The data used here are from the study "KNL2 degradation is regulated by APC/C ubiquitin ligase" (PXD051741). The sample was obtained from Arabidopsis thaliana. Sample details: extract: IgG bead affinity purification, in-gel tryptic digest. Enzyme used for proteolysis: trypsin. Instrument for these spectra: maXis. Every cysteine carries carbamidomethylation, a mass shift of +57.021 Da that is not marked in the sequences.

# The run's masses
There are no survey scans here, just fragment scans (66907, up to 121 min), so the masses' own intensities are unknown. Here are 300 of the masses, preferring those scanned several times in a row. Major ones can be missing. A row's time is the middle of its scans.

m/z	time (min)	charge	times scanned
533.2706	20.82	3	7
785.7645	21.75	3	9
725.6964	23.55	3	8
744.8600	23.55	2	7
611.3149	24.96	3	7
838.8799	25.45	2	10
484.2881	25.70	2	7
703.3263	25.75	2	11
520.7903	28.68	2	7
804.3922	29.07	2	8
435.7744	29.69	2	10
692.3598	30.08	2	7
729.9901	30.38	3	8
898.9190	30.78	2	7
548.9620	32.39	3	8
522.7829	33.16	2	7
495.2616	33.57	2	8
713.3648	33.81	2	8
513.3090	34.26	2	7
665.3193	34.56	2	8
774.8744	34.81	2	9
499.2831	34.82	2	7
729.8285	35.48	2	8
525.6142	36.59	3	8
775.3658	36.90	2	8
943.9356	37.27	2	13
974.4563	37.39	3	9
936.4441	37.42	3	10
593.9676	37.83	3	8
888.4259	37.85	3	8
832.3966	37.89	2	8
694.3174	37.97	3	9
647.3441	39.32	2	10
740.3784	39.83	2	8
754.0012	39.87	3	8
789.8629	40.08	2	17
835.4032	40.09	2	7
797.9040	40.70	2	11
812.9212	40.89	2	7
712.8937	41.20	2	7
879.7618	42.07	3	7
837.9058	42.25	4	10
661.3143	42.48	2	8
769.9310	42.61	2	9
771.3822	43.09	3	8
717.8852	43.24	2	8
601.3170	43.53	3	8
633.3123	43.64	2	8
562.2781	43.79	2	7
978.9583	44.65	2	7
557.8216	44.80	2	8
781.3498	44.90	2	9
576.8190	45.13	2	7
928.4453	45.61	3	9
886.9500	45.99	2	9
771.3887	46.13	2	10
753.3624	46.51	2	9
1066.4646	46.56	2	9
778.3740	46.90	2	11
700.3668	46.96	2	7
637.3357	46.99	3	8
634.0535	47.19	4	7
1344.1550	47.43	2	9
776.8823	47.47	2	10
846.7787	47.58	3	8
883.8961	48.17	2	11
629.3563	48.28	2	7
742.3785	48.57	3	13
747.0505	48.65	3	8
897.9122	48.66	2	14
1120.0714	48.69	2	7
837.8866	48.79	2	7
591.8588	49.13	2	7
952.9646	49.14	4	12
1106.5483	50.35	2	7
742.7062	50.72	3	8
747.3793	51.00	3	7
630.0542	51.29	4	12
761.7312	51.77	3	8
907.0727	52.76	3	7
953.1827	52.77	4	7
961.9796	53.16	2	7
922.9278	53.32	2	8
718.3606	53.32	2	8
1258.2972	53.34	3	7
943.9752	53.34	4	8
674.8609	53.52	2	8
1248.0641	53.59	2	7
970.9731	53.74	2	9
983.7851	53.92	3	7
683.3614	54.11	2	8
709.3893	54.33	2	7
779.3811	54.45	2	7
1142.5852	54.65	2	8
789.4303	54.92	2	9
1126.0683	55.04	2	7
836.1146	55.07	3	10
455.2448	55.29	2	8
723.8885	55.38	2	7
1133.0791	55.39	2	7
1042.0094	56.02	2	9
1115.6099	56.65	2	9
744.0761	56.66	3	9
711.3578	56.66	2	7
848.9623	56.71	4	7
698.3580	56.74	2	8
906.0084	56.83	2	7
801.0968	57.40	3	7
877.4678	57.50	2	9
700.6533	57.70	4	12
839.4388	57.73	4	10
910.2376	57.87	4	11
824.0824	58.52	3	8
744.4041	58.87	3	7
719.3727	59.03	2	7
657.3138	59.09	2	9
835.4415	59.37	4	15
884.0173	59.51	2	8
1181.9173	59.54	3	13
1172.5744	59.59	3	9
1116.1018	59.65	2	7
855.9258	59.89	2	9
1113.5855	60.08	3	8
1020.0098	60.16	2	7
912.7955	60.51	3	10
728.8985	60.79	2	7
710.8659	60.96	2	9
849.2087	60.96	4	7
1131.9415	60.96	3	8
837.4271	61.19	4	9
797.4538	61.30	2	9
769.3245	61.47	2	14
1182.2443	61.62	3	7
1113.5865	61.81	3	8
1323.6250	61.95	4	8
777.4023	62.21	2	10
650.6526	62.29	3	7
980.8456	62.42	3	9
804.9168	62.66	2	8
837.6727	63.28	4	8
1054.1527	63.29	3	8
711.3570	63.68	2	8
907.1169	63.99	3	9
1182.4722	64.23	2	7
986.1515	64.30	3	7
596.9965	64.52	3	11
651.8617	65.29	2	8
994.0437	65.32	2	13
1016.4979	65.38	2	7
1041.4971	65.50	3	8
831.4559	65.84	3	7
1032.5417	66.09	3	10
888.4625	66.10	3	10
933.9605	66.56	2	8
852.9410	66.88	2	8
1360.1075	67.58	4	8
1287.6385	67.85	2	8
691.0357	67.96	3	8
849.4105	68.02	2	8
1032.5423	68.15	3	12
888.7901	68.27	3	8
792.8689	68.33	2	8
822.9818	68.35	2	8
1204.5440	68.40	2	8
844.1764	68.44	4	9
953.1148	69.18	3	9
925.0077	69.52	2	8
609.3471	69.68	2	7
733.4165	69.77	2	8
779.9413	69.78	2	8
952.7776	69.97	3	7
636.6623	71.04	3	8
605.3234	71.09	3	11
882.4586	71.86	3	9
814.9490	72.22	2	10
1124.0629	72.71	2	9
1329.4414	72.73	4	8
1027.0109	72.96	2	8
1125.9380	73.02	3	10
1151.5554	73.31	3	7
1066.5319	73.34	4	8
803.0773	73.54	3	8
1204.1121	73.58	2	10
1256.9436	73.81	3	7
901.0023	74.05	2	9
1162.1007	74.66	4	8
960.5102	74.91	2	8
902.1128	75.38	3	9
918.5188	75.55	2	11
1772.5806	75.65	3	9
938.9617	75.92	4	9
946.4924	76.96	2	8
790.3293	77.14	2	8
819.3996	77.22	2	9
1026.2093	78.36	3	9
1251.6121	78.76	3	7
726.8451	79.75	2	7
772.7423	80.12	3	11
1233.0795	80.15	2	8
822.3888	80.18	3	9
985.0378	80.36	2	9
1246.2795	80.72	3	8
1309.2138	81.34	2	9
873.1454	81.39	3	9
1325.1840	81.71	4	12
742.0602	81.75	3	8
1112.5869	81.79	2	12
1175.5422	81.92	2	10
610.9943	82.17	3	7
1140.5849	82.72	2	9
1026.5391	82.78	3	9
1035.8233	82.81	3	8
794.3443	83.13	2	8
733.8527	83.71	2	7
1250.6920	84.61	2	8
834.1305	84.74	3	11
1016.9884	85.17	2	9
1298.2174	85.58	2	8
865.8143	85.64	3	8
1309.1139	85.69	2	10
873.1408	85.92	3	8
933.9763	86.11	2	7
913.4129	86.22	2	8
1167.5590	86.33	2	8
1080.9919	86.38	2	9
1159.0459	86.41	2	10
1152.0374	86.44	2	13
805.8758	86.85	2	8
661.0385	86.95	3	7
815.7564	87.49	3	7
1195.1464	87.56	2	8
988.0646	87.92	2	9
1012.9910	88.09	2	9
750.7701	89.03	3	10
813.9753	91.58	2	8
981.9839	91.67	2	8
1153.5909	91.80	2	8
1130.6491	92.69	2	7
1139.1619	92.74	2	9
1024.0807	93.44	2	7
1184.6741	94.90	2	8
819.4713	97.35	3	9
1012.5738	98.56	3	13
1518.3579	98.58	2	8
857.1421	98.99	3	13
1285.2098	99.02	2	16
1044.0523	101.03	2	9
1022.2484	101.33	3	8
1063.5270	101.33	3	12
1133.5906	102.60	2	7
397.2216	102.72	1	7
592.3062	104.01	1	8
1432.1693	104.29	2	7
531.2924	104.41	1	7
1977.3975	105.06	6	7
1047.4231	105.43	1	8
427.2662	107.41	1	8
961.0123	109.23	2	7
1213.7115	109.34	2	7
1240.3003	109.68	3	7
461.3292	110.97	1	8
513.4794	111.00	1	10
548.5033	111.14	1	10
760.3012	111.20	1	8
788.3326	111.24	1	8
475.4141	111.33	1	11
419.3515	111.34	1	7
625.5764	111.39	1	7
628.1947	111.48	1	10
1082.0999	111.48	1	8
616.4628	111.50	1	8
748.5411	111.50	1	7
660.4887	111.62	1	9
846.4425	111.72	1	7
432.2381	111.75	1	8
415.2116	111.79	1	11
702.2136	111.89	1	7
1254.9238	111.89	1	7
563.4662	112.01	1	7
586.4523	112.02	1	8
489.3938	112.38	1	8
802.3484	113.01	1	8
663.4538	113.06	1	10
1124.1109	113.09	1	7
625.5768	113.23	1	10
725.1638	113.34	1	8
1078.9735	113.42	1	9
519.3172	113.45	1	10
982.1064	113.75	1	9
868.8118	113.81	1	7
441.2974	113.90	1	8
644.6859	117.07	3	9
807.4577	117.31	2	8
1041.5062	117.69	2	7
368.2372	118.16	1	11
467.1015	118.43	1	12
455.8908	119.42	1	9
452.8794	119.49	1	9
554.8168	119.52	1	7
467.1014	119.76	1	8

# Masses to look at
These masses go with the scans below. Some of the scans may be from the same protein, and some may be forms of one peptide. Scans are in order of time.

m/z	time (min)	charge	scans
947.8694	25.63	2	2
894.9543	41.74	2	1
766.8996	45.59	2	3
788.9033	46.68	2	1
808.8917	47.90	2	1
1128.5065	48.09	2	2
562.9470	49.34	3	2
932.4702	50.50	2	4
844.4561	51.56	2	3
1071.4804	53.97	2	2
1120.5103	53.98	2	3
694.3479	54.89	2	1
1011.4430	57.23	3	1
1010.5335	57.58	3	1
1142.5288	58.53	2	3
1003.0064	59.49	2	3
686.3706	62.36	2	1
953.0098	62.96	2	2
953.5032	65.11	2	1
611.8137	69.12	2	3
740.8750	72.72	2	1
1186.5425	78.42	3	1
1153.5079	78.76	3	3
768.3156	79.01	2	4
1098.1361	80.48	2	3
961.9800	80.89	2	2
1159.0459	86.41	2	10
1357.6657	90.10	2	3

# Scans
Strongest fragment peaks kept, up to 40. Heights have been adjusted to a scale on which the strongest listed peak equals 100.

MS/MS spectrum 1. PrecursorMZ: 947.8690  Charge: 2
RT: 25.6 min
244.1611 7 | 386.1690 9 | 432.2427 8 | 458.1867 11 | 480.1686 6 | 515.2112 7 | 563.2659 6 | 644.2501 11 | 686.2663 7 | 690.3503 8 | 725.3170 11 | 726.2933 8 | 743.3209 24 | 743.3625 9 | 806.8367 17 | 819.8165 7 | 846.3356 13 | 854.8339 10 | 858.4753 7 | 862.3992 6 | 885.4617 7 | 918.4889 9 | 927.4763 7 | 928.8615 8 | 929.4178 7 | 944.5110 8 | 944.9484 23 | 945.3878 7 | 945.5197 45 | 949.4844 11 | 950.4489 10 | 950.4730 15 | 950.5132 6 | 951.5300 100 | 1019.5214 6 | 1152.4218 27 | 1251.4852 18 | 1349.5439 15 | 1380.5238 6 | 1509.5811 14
Fragment assignments: 563.2659 y5; 1152.4218 y10; 1251.4852 y11; 1380.5238 y12; 1509.5811 y13; 854.8339 y15^2; 386.1690 b4; 515.2112 b5; 644.2501 b6; 743.3209 b7; 846.3356 y15-NH3^2; 725.3170 b7-H2O; 726.2933 b7-NH3; 458.1867 EAQE internal
Top hit: GEAQEEVDDDEDDDVSK
Probability correct: 90%
Close rivals: none
Source protein: Ubiquitin C-terminal hydrolases superfamily protein (At4g22285, Q8H148)

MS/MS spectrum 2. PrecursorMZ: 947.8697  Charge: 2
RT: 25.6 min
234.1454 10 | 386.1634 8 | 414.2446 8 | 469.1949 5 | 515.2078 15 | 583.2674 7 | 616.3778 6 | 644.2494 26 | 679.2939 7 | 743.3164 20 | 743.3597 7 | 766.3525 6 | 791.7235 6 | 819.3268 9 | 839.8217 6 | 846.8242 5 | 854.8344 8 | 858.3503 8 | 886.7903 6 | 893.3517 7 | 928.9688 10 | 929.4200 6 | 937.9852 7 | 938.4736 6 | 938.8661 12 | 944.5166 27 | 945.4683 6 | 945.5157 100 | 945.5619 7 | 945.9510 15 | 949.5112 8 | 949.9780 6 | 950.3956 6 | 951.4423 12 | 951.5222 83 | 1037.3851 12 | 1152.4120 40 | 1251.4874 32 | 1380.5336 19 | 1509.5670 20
Same precursor as scan 1 and at about the same time. The peaks in common include scan 1's b5, b6, b7, y10, y11, y12, y13 and y15^2.
Fragment assignments: 234.1454 y2; 1037.3851 y9; 1152.4120 y10; 1251.4874 y11; 1380.5336 y12; 1509.5670 y13; 819.3268 y14^2; 854.8344 y15^2; 386.1634 b4; 515.2078 b5; 644.2494 b6; 743.3164 b7; 858.3503 b8; 938.8661 precursor-H2O^2
Top hit: GEAQEEVDDDEDDDVSK
Probability correct: 99%
Close rivals: none
Source protein: Ubiquitin C-terminal hydrolases superfamily protein (At4g22285, Q8H148)

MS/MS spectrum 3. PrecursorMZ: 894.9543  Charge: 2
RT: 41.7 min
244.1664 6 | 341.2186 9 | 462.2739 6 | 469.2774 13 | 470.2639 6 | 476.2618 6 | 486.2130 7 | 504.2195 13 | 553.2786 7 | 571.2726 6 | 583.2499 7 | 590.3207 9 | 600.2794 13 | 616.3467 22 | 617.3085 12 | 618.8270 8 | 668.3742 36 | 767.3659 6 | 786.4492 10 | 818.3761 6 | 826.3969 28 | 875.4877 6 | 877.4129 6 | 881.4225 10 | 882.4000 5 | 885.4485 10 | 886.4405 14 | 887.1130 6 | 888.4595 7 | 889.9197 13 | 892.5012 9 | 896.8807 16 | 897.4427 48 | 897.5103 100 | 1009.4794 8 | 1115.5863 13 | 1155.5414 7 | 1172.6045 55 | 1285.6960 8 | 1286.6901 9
Fragment assignments: 244.1664 y2; 469.2774 y4; 616.3467 y5; 786.4492 y7; 1115.5863 y11; 1172.6045 y12; 1285.6960 y13; 504.2195 b4; 617.3085 b5; 486.2130 b4-H2O; 600.2794 b5-NH3; 1155.5414 b12-H2O; 886.4405 precursor-NH3^2; 1286.6901 y13 iso1
Top hit: FNNQIGGGSQGIFPQPK
Probability correct: 90%
Close rivals: none
Source protein: Uncharacterized protein (At3g03560, F4J152)

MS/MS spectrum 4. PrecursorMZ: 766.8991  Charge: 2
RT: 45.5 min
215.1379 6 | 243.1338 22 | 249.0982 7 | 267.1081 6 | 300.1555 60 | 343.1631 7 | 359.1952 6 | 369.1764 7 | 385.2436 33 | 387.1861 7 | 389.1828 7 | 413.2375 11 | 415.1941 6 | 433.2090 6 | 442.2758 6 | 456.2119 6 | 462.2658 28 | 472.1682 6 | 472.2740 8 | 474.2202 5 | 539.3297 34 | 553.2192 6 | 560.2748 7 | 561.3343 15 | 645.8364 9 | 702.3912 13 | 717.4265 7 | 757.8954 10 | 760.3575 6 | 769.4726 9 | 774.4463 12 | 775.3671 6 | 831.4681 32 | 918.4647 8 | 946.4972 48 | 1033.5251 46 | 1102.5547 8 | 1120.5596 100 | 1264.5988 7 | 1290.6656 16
Fragment assignments: none
Top hit: unidentified

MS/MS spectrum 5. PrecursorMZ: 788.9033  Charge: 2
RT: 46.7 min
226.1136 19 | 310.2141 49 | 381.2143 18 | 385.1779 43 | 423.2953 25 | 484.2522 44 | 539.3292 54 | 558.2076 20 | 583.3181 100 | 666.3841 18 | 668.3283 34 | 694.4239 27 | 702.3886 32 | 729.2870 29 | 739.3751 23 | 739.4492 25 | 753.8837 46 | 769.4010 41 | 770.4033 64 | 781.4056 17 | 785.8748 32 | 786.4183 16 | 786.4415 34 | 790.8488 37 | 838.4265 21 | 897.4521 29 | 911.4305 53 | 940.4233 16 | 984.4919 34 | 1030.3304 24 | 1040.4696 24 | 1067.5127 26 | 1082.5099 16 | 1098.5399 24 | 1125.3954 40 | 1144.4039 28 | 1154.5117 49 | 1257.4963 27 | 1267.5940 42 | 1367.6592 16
Fragment assignments: 739.3751 y7; 911.4305 y9; 1040.4696 y10; 1154.5117 y11; 1267.5940 y12; 310.2141 b3; 423.2953 b4; 666.3841 b6; 838.4265 b8
Top hit: PLVLNEGDGAFYGPK
Probability correct: 90%
Close rivals: none
Source protein: Threonine--tRNA ligase, mitochondrial 1 (THRRS, O04630)

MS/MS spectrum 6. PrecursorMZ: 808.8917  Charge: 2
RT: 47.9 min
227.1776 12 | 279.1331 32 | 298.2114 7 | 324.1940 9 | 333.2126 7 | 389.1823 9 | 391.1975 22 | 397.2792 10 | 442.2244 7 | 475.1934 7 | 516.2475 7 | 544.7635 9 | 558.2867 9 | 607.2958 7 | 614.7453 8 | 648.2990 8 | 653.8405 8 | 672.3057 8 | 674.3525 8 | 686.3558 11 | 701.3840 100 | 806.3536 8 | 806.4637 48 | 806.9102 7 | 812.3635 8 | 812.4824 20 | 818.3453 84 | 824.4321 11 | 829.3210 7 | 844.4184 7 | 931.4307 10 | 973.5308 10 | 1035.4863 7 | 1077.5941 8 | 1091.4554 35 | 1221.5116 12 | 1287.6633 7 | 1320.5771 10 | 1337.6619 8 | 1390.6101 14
Fragment assignments: 818.3453 y7; 931.4307 y8; 1091.4554 y9; 1390.6101 y12; 227.1776 b2; 298.2114 b3; 397.2792 b4; 686.3558 b6
Top hit: LIAVECIPMDDQGR
Probability correct: 90%
Close rivals: none
Source protein: Uncharacterized protein (At3g03560, F4J152)

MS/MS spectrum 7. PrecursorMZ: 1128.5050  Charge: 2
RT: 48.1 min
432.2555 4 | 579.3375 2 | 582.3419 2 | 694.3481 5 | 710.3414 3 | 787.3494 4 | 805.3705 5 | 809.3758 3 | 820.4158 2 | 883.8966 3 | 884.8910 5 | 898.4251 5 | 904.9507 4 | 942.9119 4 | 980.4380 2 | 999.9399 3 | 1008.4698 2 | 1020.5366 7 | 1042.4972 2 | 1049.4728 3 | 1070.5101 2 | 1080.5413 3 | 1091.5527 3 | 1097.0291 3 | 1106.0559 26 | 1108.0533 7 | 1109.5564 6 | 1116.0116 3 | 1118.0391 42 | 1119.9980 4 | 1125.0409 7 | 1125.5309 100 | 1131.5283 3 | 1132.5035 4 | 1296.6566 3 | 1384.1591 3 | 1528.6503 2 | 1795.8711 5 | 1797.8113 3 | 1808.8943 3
Fragment assignments: 432.2555 y4; 694.3481 y6; 809.3758 y7; 1528.6503 y13; 1797.8113 y16; 942.9119 y17^2; 999.9399 y18^2; 1049.4728 y19^2; 710.3414 b8-H2O; 1119.9980 precursor-NH3^2
Top hit: ASVNSPTASQM(+15.99)DELDDFSIGR
Probability correct: 90%
Close rivals: none
Source protein: Auxilin-related protein 2 (At4g12770, Q0WQ57) (or a close relative)

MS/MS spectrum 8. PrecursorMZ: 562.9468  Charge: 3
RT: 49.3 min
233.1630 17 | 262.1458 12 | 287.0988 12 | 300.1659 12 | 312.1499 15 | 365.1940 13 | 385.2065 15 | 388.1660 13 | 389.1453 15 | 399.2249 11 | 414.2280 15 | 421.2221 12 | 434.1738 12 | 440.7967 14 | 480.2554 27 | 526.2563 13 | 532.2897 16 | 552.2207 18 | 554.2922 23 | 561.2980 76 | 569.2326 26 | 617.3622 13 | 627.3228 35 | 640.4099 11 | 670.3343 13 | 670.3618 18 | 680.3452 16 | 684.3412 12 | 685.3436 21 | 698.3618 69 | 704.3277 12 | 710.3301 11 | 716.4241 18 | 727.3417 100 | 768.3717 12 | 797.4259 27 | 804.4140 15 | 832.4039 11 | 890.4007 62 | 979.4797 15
Fragment assignments: 727.3417 y6; 890.4007 y7; 480.2554 b5; 627.3228 b6; 698.3618 b7; 797.4259 b8; 680.3452 b7-H2O; 670.3618 a7; 287.0988 GDN internal
Top hit: AGTHIFAVYGDNFFK
Probability correct: 90%
Close rivals: none
Source protein: Chaperone protein dnaJ 15 (ATJ15, Q9ZSY2)

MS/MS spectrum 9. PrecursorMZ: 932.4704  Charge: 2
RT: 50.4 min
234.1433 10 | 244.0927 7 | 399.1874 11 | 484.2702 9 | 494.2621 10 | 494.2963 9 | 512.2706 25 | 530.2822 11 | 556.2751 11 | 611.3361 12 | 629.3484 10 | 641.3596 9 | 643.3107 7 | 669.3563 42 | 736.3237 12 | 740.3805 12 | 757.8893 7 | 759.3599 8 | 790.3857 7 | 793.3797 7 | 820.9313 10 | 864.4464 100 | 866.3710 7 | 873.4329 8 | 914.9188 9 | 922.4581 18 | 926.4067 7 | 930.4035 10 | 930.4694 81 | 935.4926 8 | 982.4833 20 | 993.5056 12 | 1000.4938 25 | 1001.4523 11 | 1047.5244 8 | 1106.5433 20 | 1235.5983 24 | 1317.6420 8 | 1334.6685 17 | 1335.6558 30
Fragment assignments: 234.1433 y2; 494.2963 y4; 864.4464 y8; 1106.5433 y10; 1235.5983 y11; 1334.6685 y12; 530.2822 b5; 629.3484 b6; 1000.4938 b9; 1317.6420 y12-NH3; 399.1874 b4-H2O; 512.2706 b5-H2O; 611.3361 b6-H2O; 740.3805 b7-H2O; 982.4833 b9-H2O; 244.0927 EN internal
Top hit: ELSSIVENQPGTDFISK
Probability correct: 90%
Close rivals: none
Source protein: Uncharacterized protein (At3g03560, F4J152)

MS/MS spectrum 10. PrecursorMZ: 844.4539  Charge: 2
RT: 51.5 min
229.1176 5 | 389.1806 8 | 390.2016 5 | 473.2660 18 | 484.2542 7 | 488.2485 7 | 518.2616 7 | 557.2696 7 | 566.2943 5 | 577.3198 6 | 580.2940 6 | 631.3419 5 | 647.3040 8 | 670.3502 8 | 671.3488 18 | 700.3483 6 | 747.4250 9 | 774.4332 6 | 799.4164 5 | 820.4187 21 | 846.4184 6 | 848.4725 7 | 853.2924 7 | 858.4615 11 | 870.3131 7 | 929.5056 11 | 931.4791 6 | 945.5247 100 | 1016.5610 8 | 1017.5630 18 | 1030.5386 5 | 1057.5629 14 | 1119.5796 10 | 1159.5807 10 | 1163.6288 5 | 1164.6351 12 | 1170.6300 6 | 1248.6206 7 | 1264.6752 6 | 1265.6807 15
Fragment assignments: 858.4615 y7; 929.5056 y8; 1057.5629 y9; 1170.6300 y10; 390.2016 b3; 518.2616 b4; 631.3419 b5; 577.3198 y10-NH3^2
Top hit: LFEQIQANQLENLK
Probability correct: 90%
Close rivals: none
Source protein: Threonine--tRNA ligase, mitochondrial 1 (THRRS, O04630)

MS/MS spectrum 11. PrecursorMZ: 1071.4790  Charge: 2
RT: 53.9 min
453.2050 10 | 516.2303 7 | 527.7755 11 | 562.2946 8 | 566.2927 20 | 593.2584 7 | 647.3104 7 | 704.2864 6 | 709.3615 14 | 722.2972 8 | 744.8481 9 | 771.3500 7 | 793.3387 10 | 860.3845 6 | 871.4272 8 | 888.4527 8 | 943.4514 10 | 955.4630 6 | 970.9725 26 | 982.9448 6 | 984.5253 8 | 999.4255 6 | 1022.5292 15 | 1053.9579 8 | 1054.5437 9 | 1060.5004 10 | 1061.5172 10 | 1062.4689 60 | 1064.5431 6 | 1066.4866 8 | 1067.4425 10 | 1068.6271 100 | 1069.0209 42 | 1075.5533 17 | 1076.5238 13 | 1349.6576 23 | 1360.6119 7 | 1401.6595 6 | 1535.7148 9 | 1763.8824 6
Fragment assignments: 562.2946 y5; 709.3615 y6; 943.4514 y8; 1067.4425 b9-NH3; 1062.4689 precursor-H2O^2
Top hit: QQQENNNDLDSFFNSVSR
Probability correct: 60%
Close rivals: none
Source protein: Auxilin-related protein 2 (At4g12770, Q0WQ57), if the peptide is right

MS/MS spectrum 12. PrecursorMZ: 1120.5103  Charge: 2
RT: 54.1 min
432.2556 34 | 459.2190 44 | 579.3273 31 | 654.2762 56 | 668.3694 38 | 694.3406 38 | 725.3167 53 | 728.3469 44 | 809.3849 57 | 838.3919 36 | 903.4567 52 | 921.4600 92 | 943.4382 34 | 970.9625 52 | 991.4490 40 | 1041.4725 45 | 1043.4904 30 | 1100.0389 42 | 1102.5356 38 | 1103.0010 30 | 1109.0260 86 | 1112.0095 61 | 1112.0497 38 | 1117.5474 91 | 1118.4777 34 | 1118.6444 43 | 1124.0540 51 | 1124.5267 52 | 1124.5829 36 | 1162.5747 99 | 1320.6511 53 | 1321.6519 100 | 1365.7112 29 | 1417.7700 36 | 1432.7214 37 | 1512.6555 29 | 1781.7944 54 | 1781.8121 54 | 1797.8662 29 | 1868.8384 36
Compared with scan 7, this peptide measures about 15.99 Da lighter. Recurring here: that scan's y4, y6 and y7. Shifted by that mass, divided by the ion's charge: scan 7's y13 to 1512.6555, y16 to 1781.7944, y19^2 to 1041.4725.
Fragment assignments: 432.2556 y4; 579.3273 y5; 694.3406 y6; 809.3849 y7; 1512.6555 y13; 1781.7944 y16; 1868.8384 y17; 1041.4725 y19^2; 459.2190 b5; 728.3469 b8; 943.4382 b10; 1112.0095 precursor-NH3^2
Top hit: ASVNSPTASQMDELDDFSIGR
Probability correct: 90%
Close rivals: none
Source protein: Auxilin-related protein 2 (At4g12770, Q0WQ57) (or a close relative)

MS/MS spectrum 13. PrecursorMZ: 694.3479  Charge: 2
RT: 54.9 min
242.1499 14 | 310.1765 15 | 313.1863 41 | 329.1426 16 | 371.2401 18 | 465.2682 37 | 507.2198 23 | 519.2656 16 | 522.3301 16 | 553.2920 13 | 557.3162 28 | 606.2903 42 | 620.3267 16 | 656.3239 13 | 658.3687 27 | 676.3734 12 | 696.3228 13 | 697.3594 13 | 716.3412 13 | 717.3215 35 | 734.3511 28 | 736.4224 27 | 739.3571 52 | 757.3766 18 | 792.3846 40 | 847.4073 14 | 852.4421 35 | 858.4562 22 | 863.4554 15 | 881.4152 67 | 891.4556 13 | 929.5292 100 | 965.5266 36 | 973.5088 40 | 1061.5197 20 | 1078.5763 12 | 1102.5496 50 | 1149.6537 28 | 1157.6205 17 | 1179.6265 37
Fragment assignments: 371.2401 y3; 557.3162 y4; 658.3687 y5; 973.5088 y8; 1102.5496 y9
Top hit: DAVEDSITWPVR
Probability correct: 90%
Close rivals: none
Source protein: Synaptotagmin-5 (SYT5, Q8L706)

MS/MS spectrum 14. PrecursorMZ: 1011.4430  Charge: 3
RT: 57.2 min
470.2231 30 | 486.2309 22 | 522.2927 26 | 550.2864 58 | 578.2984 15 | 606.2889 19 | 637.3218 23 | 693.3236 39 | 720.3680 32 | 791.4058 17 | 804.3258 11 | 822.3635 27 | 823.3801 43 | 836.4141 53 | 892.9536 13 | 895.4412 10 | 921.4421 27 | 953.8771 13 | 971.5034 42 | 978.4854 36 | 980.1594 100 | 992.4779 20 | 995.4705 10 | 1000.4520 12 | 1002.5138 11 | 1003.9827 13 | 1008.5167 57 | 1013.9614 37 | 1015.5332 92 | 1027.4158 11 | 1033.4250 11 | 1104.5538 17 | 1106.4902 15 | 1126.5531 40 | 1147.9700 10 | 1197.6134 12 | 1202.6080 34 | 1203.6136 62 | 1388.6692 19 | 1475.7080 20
Fragment assignments: 578.2984 y6; 720.3680 y8; 791.4058 y9; 1126.5531 y12; 1000.4520 y21^2; 1106.4902 y23^2; 486.2309 b5; 1033.4250 b10; 804.3258 b8-NH3
Top hit: NQTAAN(+0.98)GYPDPSSGEDSDVFSTAAASAAAMK
Probability correct: 55%
Close rivals: none
Source protein: Auxilin-related protein 2 (At4g12770, Q0WQ57) (or a close relative), if the peptide is right

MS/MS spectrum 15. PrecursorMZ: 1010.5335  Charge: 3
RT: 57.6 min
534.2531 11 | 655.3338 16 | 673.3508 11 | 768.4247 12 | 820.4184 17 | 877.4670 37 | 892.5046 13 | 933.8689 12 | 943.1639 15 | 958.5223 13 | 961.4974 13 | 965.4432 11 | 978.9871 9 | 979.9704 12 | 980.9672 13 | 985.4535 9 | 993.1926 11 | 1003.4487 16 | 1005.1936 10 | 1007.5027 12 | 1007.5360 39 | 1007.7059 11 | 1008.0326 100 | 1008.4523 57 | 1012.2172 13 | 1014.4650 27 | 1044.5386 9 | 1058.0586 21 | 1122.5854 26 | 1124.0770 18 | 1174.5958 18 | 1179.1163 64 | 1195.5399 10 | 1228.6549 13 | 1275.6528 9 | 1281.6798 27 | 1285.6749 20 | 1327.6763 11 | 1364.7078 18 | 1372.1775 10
Fragment assignments: 892.5046 y18^2; 1058.0586 y21^2; 1122.5854 y22^2; 1179.1163 y23^2; 1228.6549 y24^2; 1285.6749 y25^2; 1364.7078 y27^2; 943.1639 y28^3; 673.3508 b7; 655.3338 b7-H2O; 768.4247 b8-H2O; 978.9871 b19-H2O^2
Top hit: TTVSANVLEEAMN(+0.98)GTVTVRPLPIGTSVSGK
Probability correct: 65%
Close rivals: none
Source protein: Chaperone protein dnaJ 15 (ATJ15, Q9ZSY2), if the peptide is right

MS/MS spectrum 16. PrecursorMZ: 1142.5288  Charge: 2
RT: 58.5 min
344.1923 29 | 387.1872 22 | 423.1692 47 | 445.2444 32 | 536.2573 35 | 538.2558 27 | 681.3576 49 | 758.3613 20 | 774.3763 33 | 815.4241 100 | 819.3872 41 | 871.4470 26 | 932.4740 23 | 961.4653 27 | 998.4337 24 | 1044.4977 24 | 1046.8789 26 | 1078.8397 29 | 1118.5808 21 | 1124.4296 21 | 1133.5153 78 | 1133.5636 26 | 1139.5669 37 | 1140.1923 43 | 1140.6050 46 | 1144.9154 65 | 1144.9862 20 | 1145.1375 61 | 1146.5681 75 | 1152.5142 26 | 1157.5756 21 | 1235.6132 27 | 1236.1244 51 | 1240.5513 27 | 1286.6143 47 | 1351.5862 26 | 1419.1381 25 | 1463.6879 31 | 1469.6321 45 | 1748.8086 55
Fragment assignments: 815.4241 y7; 1044.4977 y9; 1157.5756 y10; 1286.6143 y11; 1748.8086 y15; 423.1692 b3; 536.2573 b4; 998.4337 b8; 1240.5513 b10; 1469.6321 b12; 1139.5669 y10-H2O; 1133.5153 precursor-H2O^2
Top hit: VYCLPDSYEINDPSLDDIR
Probability correct: 90%
Close rivals: none
Source protein: Ubiquitin C-terminal hydrolases superfamily protein (At4g22285, Q8H148)

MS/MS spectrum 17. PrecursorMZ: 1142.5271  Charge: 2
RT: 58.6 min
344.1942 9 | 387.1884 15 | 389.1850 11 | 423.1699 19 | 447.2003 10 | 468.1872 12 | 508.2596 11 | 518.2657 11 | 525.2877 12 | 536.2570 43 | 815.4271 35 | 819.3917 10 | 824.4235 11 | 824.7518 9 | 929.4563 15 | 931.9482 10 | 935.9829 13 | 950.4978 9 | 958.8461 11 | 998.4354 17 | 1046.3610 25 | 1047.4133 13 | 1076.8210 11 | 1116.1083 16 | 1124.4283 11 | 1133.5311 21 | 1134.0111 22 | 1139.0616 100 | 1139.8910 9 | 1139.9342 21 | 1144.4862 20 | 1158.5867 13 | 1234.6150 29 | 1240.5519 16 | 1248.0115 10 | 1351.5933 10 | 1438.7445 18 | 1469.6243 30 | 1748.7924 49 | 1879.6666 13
The same precursor as scan 16 and at about the same time. Recurring here: scan 16's b3, b4, b8, b10, b12, y7 and y15.
Fragment assignments: 518.2657 y4; 815.4271 y7; 1748.7924 y15; 423.1699 b3; 536.2570 b4; 998.4354 b8; 1240.5519 b10; 1469.6243 b12; 508.2596 a4; 1133.5311 precursor-H2O^2; 1134.0111 precursor-NH3^2
Top hit: VYCLPDSYEINDPSLDDIR
Probability correct: 90%
Close rivals: none
Source protein: Ubiquitin C-terminal hydrolases superfamily protein (At4g22285, Q8H148)

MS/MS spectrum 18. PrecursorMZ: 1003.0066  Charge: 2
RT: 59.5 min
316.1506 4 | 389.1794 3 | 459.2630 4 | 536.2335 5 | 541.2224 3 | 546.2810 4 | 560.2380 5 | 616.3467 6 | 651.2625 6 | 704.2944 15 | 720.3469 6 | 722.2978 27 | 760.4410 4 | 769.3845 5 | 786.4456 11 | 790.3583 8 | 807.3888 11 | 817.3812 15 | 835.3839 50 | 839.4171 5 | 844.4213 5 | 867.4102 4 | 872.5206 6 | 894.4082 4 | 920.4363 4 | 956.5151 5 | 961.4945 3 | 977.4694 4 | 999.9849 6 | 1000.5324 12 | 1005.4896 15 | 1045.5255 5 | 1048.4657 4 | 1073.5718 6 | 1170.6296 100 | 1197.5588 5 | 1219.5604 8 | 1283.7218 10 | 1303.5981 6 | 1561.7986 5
Fragment assignments: 616.3467 y5; 786.4456 y7; 1073.5718 y10; 1170.6296 y11; 1283.7218 y12; 1561.7986 y14; 722.2978 b7; 835.3839 b8; 1219.5604 b12; 844.4213 y16-H2O^2; 541.2224 b6-H2O; 704.2944 b7-H2O; 817.3812 b8-H2O; 807.3888 a8
Top hit: ALDGSDYLPGMVGLNNIQK
Probability correct: 90%
Close rivals: none
Source protein: Ubiquitin C-terminal hydrolases superfamily protein (At4g22285, Q8H148)

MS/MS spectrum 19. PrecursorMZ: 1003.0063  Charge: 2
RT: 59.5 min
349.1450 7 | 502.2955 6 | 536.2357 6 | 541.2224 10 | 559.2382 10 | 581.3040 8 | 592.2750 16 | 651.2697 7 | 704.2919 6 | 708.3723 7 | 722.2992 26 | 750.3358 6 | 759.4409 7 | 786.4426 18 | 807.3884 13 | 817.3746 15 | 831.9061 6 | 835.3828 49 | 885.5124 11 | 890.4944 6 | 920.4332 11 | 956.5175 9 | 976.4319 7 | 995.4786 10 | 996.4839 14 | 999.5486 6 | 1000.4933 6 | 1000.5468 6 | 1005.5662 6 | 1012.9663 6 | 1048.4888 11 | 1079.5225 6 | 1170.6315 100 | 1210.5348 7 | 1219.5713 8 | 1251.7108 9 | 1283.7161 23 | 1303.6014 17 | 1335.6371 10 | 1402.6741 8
Same precursor as scan 18 and at about the same time. Recurring here: scan 18's b7, b8, b12, y7, y11 and y12.
Fragment assignments: 502.2955 y4; 786.4426 y7; 885.5124 y8; 1170.6315 y11; 1283.7161 y12; 559.2382 b6; 722.2992 b7; 835.3828 b8; 1219.5713 b12; 999.5486 y9-NH3; 541.2224 b6-H2O; 704.2919 b7-H2O; 817.3746 b8-H2O; 807.3884 a8; 1000.5468 y9-NH3 iso1
Top hit: ALDGSDYLPGMVGLNNIQK
Probability correct: 90%
Close rivals: none
Source protein: Ubiquitin C-terminal hydrolases superfamily protein (At4g22285, Q8H148)

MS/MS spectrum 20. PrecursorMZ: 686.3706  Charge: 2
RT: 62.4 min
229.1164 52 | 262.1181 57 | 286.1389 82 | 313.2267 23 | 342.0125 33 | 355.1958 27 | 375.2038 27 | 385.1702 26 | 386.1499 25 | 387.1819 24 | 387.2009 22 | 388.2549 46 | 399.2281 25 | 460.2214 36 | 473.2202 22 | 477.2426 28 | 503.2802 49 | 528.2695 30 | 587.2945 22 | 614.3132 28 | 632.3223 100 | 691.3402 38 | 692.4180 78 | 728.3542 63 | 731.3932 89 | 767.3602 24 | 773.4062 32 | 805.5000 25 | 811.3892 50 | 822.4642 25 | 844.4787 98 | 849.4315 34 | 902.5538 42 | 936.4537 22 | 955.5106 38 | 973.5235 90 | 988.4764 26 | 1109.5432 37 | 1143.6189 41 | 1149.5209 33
Fragment assignments: 731.3932 y7; 844.4787 y8; 528.2695 b5; 955.5106 y9-NH3
Top hit: LATNQLNANSGLR
Probability correct: 35%
Close rivals: none
Source protein: J domain-containing protein (AXX17_At5g27150, A0A178U8A4), if the peptide is right

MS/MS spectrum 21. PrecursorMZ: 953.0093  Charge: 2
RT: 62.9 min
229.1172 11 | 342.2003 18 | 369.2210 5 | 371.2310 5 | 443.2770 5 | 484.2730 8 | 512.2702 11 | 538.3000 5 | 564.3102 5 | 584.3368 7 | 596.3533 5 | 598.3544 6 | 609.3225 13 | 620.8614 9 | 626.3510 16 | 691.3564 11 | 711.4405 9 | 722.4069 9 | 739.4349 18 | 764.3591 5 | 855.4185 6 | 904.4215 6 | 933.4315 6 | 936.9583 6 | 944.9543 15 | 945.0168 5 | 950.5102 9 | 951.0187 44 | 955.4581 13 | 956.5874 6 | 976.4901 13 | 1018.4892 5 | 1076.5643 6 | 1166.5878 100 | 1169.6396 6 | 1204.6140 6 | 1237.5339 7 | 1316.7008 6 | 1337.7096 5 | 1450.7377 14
Fragment assignments: 538.3000 y4; 1166.5878 y10; 1450.7377 y13; 229.1172 b2; 342.2003 b3; 626.3510 b6; 739.4349 b7; 609.3225 b6-NH3; 722.4069 b7-NH3; 598.3544 a6; 711.4405 a7
Top hit: VELINGLPADMTITVYR
Probability correct: 90%
Close rivals: none
Source protein: Threonine--tRNA ligase, mitochondrial 1 (THRRS, O04630)

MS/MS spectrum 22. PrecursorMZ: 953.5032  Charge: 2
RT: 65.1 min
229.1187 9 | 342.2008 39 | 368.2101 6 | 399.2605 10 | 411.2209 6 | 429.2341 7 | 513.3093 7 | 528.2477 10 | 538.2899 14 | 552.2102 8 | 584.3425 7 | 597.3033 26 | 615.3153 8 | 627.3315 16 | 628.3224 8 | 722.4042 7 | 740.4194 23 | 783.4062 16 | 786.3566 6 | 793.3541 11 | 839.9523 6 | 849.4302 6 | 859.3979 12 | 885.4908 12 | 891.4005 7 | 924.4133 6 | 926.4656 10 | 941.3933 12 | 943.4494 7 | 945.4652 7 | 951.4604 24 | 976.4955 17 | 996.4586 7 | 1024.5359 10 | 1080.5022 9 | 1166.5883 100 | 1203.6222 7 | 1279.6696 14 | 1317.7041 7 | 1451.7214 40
Against scan 21, this peptide measures about 0.99 Da heavier. Recurring here: scan 21's b2, b3 and y10. Shifted by that mass: that scan's b6 to 627.3315, b7 to 740.4194, y13 to 1451.7214.
Fragment assignments: 1166.5883 y10; 1279.6696 y11; 1451.7214 y13; 229.1187 b2; 342.2008 b3; 627.3315 b6; 740.4194 b7; 722.4042 b7-H2O
Top hit: VELIN(+0.98)GLPADMTITVYR
Probability correct: 85%
Close rivals: none
Source protein: Threonine--tRNA ligase, mitochondrial 1 (THRRS, O04630)

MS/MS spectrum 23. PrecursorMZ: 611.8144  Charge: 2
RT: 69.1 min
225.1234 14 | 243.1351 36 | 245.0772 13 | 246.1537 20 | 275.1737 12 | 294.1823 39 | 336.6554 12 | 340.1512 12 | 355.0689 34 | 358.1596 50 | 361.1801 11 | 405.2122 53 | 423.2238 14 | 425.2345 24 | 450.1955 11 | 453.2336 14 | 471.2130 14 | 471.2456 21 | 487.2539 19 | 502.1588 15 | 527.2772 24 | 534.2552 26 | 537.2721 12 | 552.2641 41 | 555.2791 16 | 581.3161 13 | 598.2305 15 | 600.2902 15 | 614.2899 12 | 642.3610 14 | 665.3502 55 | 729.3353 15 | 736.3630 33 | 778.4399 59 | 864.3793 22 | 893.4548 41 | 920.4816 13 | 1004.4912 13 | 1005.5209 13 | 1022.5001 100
Fragment assignments: 294.1823 y2; 423.2238 y3; 552.2641 y4; 665.3502 y5; 778.4399 y6; 893.4548 y7; 1022.5001 y8; 405.2122 y3-H2O; 534.2552 y4-H2O; 1004.4912 y8-H2O; 225.1234 IE-H2O internal; 243.1351 IE internal; 245.0772 ED internal; 340.1512 IED-H2O internal; 358.1596 IED internal; 471.2456 IEDL internal
Top hit: SIEDLLEEFK
Probability correct: 99%
Close rivals: none
Source protein: Threonine--tRNA ligase, mitochondrial 1 (THRRS, O04630)

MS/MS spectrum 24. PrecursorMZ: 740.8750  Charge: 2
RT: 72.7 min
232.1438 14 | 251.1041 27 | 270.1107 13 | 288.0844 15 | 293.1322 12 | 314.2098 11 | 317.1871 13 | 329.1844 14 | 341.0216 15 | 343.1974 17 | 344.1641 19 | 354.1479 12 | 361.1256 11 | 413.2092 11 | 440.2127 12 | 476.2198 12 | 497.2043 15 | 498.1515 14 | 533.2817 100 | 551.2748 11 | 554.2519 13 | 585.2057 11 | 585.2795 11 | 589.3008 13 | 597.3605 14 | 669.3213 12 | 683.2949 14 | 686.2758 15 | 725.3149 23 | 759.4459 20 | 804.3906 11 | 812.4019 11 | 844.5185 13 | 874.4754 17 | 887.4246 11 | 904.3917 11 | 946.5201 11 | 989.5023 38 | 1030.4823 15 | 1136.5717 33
Fragment assignments: 533.2817 y5; 759.4459 y7; 874.4754 y8; 989.5023 y9; 1136.5717 y10
Top hit: GSSIFDDLIPGFGR
Probability correct: 90%
Close rivals: none
Source protein: Auxilin-related protein 2 (At4g12770, Q0WQ57) (or a close relative)

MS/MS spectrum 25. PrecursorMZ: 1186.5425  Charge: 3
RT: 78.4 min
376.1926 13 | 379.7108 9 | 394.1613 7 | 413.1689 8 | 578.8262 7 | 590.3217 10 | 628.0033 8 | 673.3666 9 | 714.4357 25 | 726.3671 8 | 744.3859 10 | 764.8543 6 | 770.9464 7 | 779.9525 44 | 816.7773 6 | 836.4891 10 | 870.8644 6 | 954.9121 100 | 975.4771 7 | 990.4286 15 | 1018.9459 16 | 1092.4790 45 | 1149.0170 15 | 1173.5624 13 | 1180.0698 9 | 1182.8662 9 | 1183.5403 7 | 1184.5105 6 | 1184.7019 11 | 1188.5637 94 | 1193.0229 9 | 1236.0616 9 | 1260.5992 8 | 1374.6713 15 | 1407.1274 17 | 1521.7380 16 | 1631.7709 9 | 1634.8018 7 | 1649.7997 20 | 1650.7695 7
Fragment assignments: 870.8644 y16^2; 954.9121 y18^2; 990.4286 y19^2; 1018.9459 y20^2; 1092.4790 y21^2; 1149.0170 y22^2; 1236.0616 y24^2; 744.3859 b8; 1374.6713 b14; 1521.7380 b15; 1649.7997 b17; 1631.7709 b17-H2O
Top hit: ASSATNIVDDLSSIFGAPASQSGGFQDVDGETEER
Probability correct: 60%
Close rivals: none
Source protein: Auxilin-related protein 2 (At4g12770, Q0WQ57), if the peptide is right

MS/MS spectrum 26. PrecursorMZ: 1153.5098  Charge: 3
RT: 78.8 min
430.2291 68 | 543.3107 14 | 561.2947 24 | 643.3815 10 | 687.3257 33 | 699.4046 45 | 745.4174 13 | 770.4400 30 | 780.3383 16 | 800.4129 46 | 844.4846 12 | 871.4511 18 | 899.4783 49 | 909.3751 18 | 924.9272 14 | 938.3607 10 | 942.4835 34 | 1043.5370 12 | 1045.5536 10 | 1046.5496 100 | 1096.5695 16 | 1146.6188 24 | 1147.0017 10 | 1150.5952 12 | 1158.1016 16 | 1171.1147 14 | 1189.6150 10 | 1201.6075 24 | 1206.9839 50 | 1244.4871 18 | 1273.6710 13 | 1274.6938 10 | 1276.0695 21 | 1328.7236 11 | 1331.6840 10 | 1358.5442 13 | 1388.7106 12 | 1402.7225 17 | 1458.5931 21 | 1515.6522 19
Fragment assignments: none
Top hit: unknown
Seems to contain ions of: SAQESALIAATASDPLDVLVIGGGATGSGVALDAVTR (3+, m/z 1151.94): 687.3257 b7; 745.4174 y7; 800.4129 b8; 844.4846 y8; 871.4511 b9; 942.4835 b10; 1043.5370 b11; 1146.6188 y12; 1201.6075 b13; 1331.6840 y15; 1388.7106 y16

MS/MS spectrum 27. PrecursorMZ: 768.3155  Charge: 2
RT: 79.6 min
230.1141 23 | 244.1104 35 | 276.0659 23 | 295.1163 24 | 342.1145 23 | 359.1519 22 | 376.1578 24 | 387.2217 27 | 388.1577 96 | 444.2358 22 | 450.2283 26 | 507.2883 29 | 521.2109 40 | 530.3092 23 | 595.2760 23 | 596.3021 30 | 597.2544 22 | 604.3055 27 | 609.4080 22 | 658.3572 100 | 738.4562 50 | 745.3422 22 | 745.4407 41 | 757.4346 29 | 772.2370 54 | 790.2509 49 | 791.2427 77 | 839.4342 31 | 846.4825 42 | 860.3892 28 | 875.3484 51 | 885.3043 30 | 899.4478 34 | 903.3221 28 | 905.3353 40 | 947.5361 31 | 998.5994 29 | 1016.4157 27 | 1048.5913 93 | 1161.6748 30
Fragment assignments: none
Top hit: no reliable match
Seems to contain ions of: TALTDAASVSLLLTTTEASVLVK (3+, m/z 768.77): 387.2217 b4; 745.4407 y7; 947.5361 y9; 1048.5913 y10; 1161.6748 y11

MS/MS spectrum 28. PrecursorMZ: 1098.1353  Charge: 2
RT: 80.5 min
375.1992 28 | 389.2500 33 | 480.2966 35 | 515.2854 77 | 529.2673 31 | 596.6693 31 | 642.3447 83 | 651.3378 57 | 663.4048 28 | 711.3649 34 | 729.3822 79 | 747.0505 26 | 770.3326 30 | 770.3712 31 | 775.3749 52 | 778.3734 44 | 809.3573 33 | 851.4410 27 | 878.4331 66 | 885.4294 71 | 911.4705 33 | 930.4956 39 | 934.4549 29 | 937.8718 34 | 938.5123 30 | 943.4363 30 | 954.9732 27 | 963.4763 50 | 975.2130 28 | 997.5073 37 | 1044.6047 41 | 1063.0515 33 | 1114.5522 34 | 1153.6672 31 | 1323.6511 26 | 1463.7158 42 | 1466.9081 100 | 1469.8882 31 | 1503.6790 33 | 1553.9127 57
Fragment assignments: 389.2500 y3; 1044.6047 y9; 1466.9081 y13; 1553.9127 y14; 529.2673 b5; 642.3447 b6; 729.3822 b7; 711.3649 b7-H2O
Top hit: LSEAQLSPLLVNELVTVITR
Probability correct: 90%
Close rivals: none
Source protein: Farnesylcysteine lyase (FCLY, P57681)

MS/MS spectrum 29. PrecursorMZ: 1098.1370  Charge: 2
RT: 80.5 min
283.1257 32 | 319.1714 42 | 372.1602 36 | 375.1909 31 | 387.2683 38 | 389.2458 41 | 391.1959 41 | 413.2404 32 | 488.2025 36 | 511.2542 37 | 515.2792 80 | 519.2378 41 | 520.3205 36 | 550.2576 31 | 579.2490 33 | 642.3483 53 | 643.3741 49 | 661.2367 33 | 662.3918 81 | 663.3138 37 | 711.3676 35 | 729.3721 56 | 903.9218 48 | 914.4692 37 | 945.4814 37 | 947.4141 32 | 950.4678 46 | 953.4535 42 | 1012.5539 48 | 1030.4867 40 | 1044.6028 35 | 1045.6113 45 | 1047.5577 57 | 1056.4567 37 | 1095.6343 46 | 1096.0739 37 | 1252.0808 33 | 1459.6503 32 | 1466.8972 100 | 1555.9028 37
The same precursor as scan 28 and at about the same time. Recurring here: scan 28's b6, b7, y3, y9 and y13.
Fragment assignments: 389.2458 y3; 1044.6028 y9; 1466.8972 y13; 642.3483 b6; 729.3721 b7; 511.2542 b5-H2O; 711.3676 b7-H2O; 1045.6113 y9 iso1
Top hit: LSEAQLSPLLVNELVTVITR
Probability correct: 60%
Close rivals: none
Source protein: Farnesylcysteine lyase (FCLY, P57681), if the peptide is right

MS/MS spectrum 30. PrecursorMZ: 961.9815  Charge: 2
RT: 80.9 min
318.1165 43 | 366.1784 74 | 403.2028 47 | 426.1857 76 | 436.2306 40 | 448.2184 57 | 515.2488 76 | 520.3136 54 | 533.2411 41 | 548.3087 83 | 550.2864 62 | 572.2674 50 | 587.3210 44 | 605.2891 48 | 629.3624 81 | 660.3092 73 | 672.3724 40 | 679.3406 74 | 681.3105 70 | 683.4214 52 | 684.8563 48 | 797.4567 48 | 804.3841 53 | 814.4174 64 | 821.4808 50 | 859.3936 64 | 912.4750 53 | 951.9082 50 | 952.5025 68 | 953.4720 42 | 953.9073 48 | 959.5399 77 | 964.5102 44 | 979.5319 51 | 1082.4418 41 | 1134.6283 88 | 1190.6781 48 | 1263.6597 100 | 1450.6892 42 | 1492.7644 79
Fragment assignments: 679.3406 y5; 1134.6283 y10; 1263.6597 y11; 1492.7644 y13; 318.1165 b3; 660.3092 b6; 953.4720 precursor-NH3^2
Top hit: MADITQEGVSLVEDIFR
Probability correct: 90%
Close rivals: none
Source protein: SNARE-interacting protein KEULE (KEU, Q9C5X3)

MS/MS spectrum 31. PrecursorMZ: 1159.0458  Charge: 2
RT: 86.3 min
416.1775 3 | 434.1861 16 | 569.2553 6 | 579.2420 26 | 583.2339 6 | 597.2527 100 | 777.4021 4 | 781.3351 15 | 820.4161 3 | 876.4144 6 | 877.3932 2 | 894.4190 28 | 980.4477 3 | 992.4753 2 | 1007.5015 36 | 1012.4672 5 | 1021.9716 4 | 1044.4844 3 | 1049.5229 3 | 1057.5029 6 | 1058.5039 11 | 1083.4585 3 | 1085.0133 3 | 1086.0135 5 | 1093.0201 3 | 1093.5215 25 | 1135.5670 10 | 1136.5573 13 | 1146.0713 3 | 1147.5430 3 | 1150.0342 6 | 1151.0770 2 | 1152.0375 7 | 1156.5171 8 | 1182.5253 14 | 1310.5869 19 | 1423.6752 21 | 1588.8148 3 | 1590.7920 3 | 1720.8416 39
Fragment assignments: none
Top hit: none found

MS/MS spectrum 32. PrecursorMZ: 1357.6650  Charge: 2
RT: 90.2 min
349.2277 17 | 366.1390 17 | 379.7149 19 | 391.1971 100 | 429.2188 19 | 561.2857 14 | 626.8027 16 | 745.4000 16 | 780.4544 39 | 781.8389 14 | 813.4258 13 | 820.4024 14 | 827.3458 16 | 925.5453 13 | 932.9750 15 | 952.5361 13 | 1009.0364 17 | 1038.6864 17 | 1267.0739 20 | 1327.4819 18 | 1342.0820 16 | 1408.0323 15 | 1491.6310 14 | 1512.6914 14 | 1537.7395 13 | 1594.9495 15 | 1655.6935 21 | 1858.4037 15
Fragment assignments: none
Top hit: unassigned

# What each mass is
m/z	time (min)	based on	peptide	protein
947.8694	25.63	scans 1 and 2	GEAQEEVDDDEDDDVSK	Ubiquitin C-terminal hydrolases superfamily protein (Q8H148)
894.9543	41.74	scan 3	FNNQIGGGSQGIFPQPK	Uncharacterized protein (F4J152)
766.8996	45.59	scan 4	unknown	-
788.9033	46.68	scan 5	PLVLNEGDGAFYGPK	THRRS
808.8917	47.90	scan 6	LIAVECIPMDDQGR	Uncharacterized protein (F4J152)
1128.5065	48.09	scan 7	ASVNSPTASQM(+15.99)DELDDFSIGR	At4g12770 (or a close relative)
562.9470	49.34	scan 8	AGTHIFAVYGDNFFK	ATJ15
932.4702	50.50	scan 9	ELSSIVENQPGTDFISK	Uncharacterized protein (F4J152)
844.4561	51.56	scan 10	LFEQIQANQLENLK	THRRS
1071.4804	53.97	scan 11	QQQENNNDLDSFFNSVSR (uncertain)	At4g12770, if the peptide is right
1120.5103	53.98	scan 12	ASVNSPTASQMDELDDFSIGR	At4g12770 (or a close relative)
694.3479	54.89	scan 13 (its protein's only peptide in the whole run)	DAVEDSITWPVR	SYT5 (rests on one peptide)
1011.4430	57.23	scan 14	NQTAAN(+0.98)GYPDPSSGEDSDVFSTAAASAAAMK (uncertain)	At4g12770 (or a close relative), if the peptide is right
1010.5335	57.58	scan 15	TTVSANVLEEAMN(+0.98)GTVTVRPLPIGTSVSGK (uncertain)	ATJ15, if the peptide is right
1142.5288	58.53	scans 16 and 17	VYCLPDSYEINDPSLDDIR	Ubiquitin C-terminal hydrolases superfamily protein (Q8H148)
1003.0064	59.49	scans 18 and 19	ALDGSDYLPGMVGLNNIQK	Ubiquitin C-terminal hydrolases superfamily protein (Q8H148)
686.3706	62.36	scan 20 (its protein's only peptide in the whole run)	LATNQLNANSGLR (only a guess)	J domain-containing protein (A0A178U8A4), if the peptide is right (rests on one peptide)
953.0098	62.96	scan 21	VELINGLPADMTITVYR	THRRS
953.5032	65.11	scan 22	VELIN(+0.98)GLPADMTITVYR	THRRS
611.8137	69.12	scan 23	SIEDLLEEFK	THRRS
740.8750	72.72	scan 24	GSSIFDDLIPGFGR	At4g12770 (or a close relative)
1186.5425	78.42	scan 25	ASSATNIVDDLSSIFGAPASQSGGFQDVDGETEER (uncertain)	At4g12770, if the peptide is right
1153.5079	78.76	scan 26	unknown	-
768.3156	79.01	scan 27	unknown	-
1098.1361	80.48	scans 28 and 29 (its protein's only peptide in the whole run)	LSEAQLSPLLVNELVTVITR	FCLY (rests on one peptide)
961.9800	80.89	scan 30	MADITQEGVSLVEDIFR	KEU
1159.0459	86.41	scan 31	unknown	-
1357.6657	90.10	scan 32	unknown	-

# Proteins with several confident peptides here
- Scans 1, 2, 16, 17, 18 and 19: 3 peptides of Ubiquitin C-terminal hydrolases superfamily protein (At4g22285, Q8H148). These scans cover residues 80-96, 178-196 and 220-238 of its 541 residues.
- Scans 3, 6 and 9: 3 peptides of Uncharacterized protein (At3g03560, F4J152). These scans cover residues 176-192, 245-261 and 373-386 of its 521 residues.
- Scans 5, 10, 21, 22 and 23: 4 peptides of Threonine--tRNA ligase, mitochondrial 1 (THRRS, O04630). These scans cover residues 55-68, 231-247, 523-537 and 693-702 of its 709 residues.
- Scans 7, 12 and 24: 2 peptides of Auxilin-related protein 2 (At4g12770, Q0WQ57). These scans cover residues 184-197 and 408-428 of its 891 residues. Each could also come from a close relative. Scans 11, 14 and 25 may belong here too.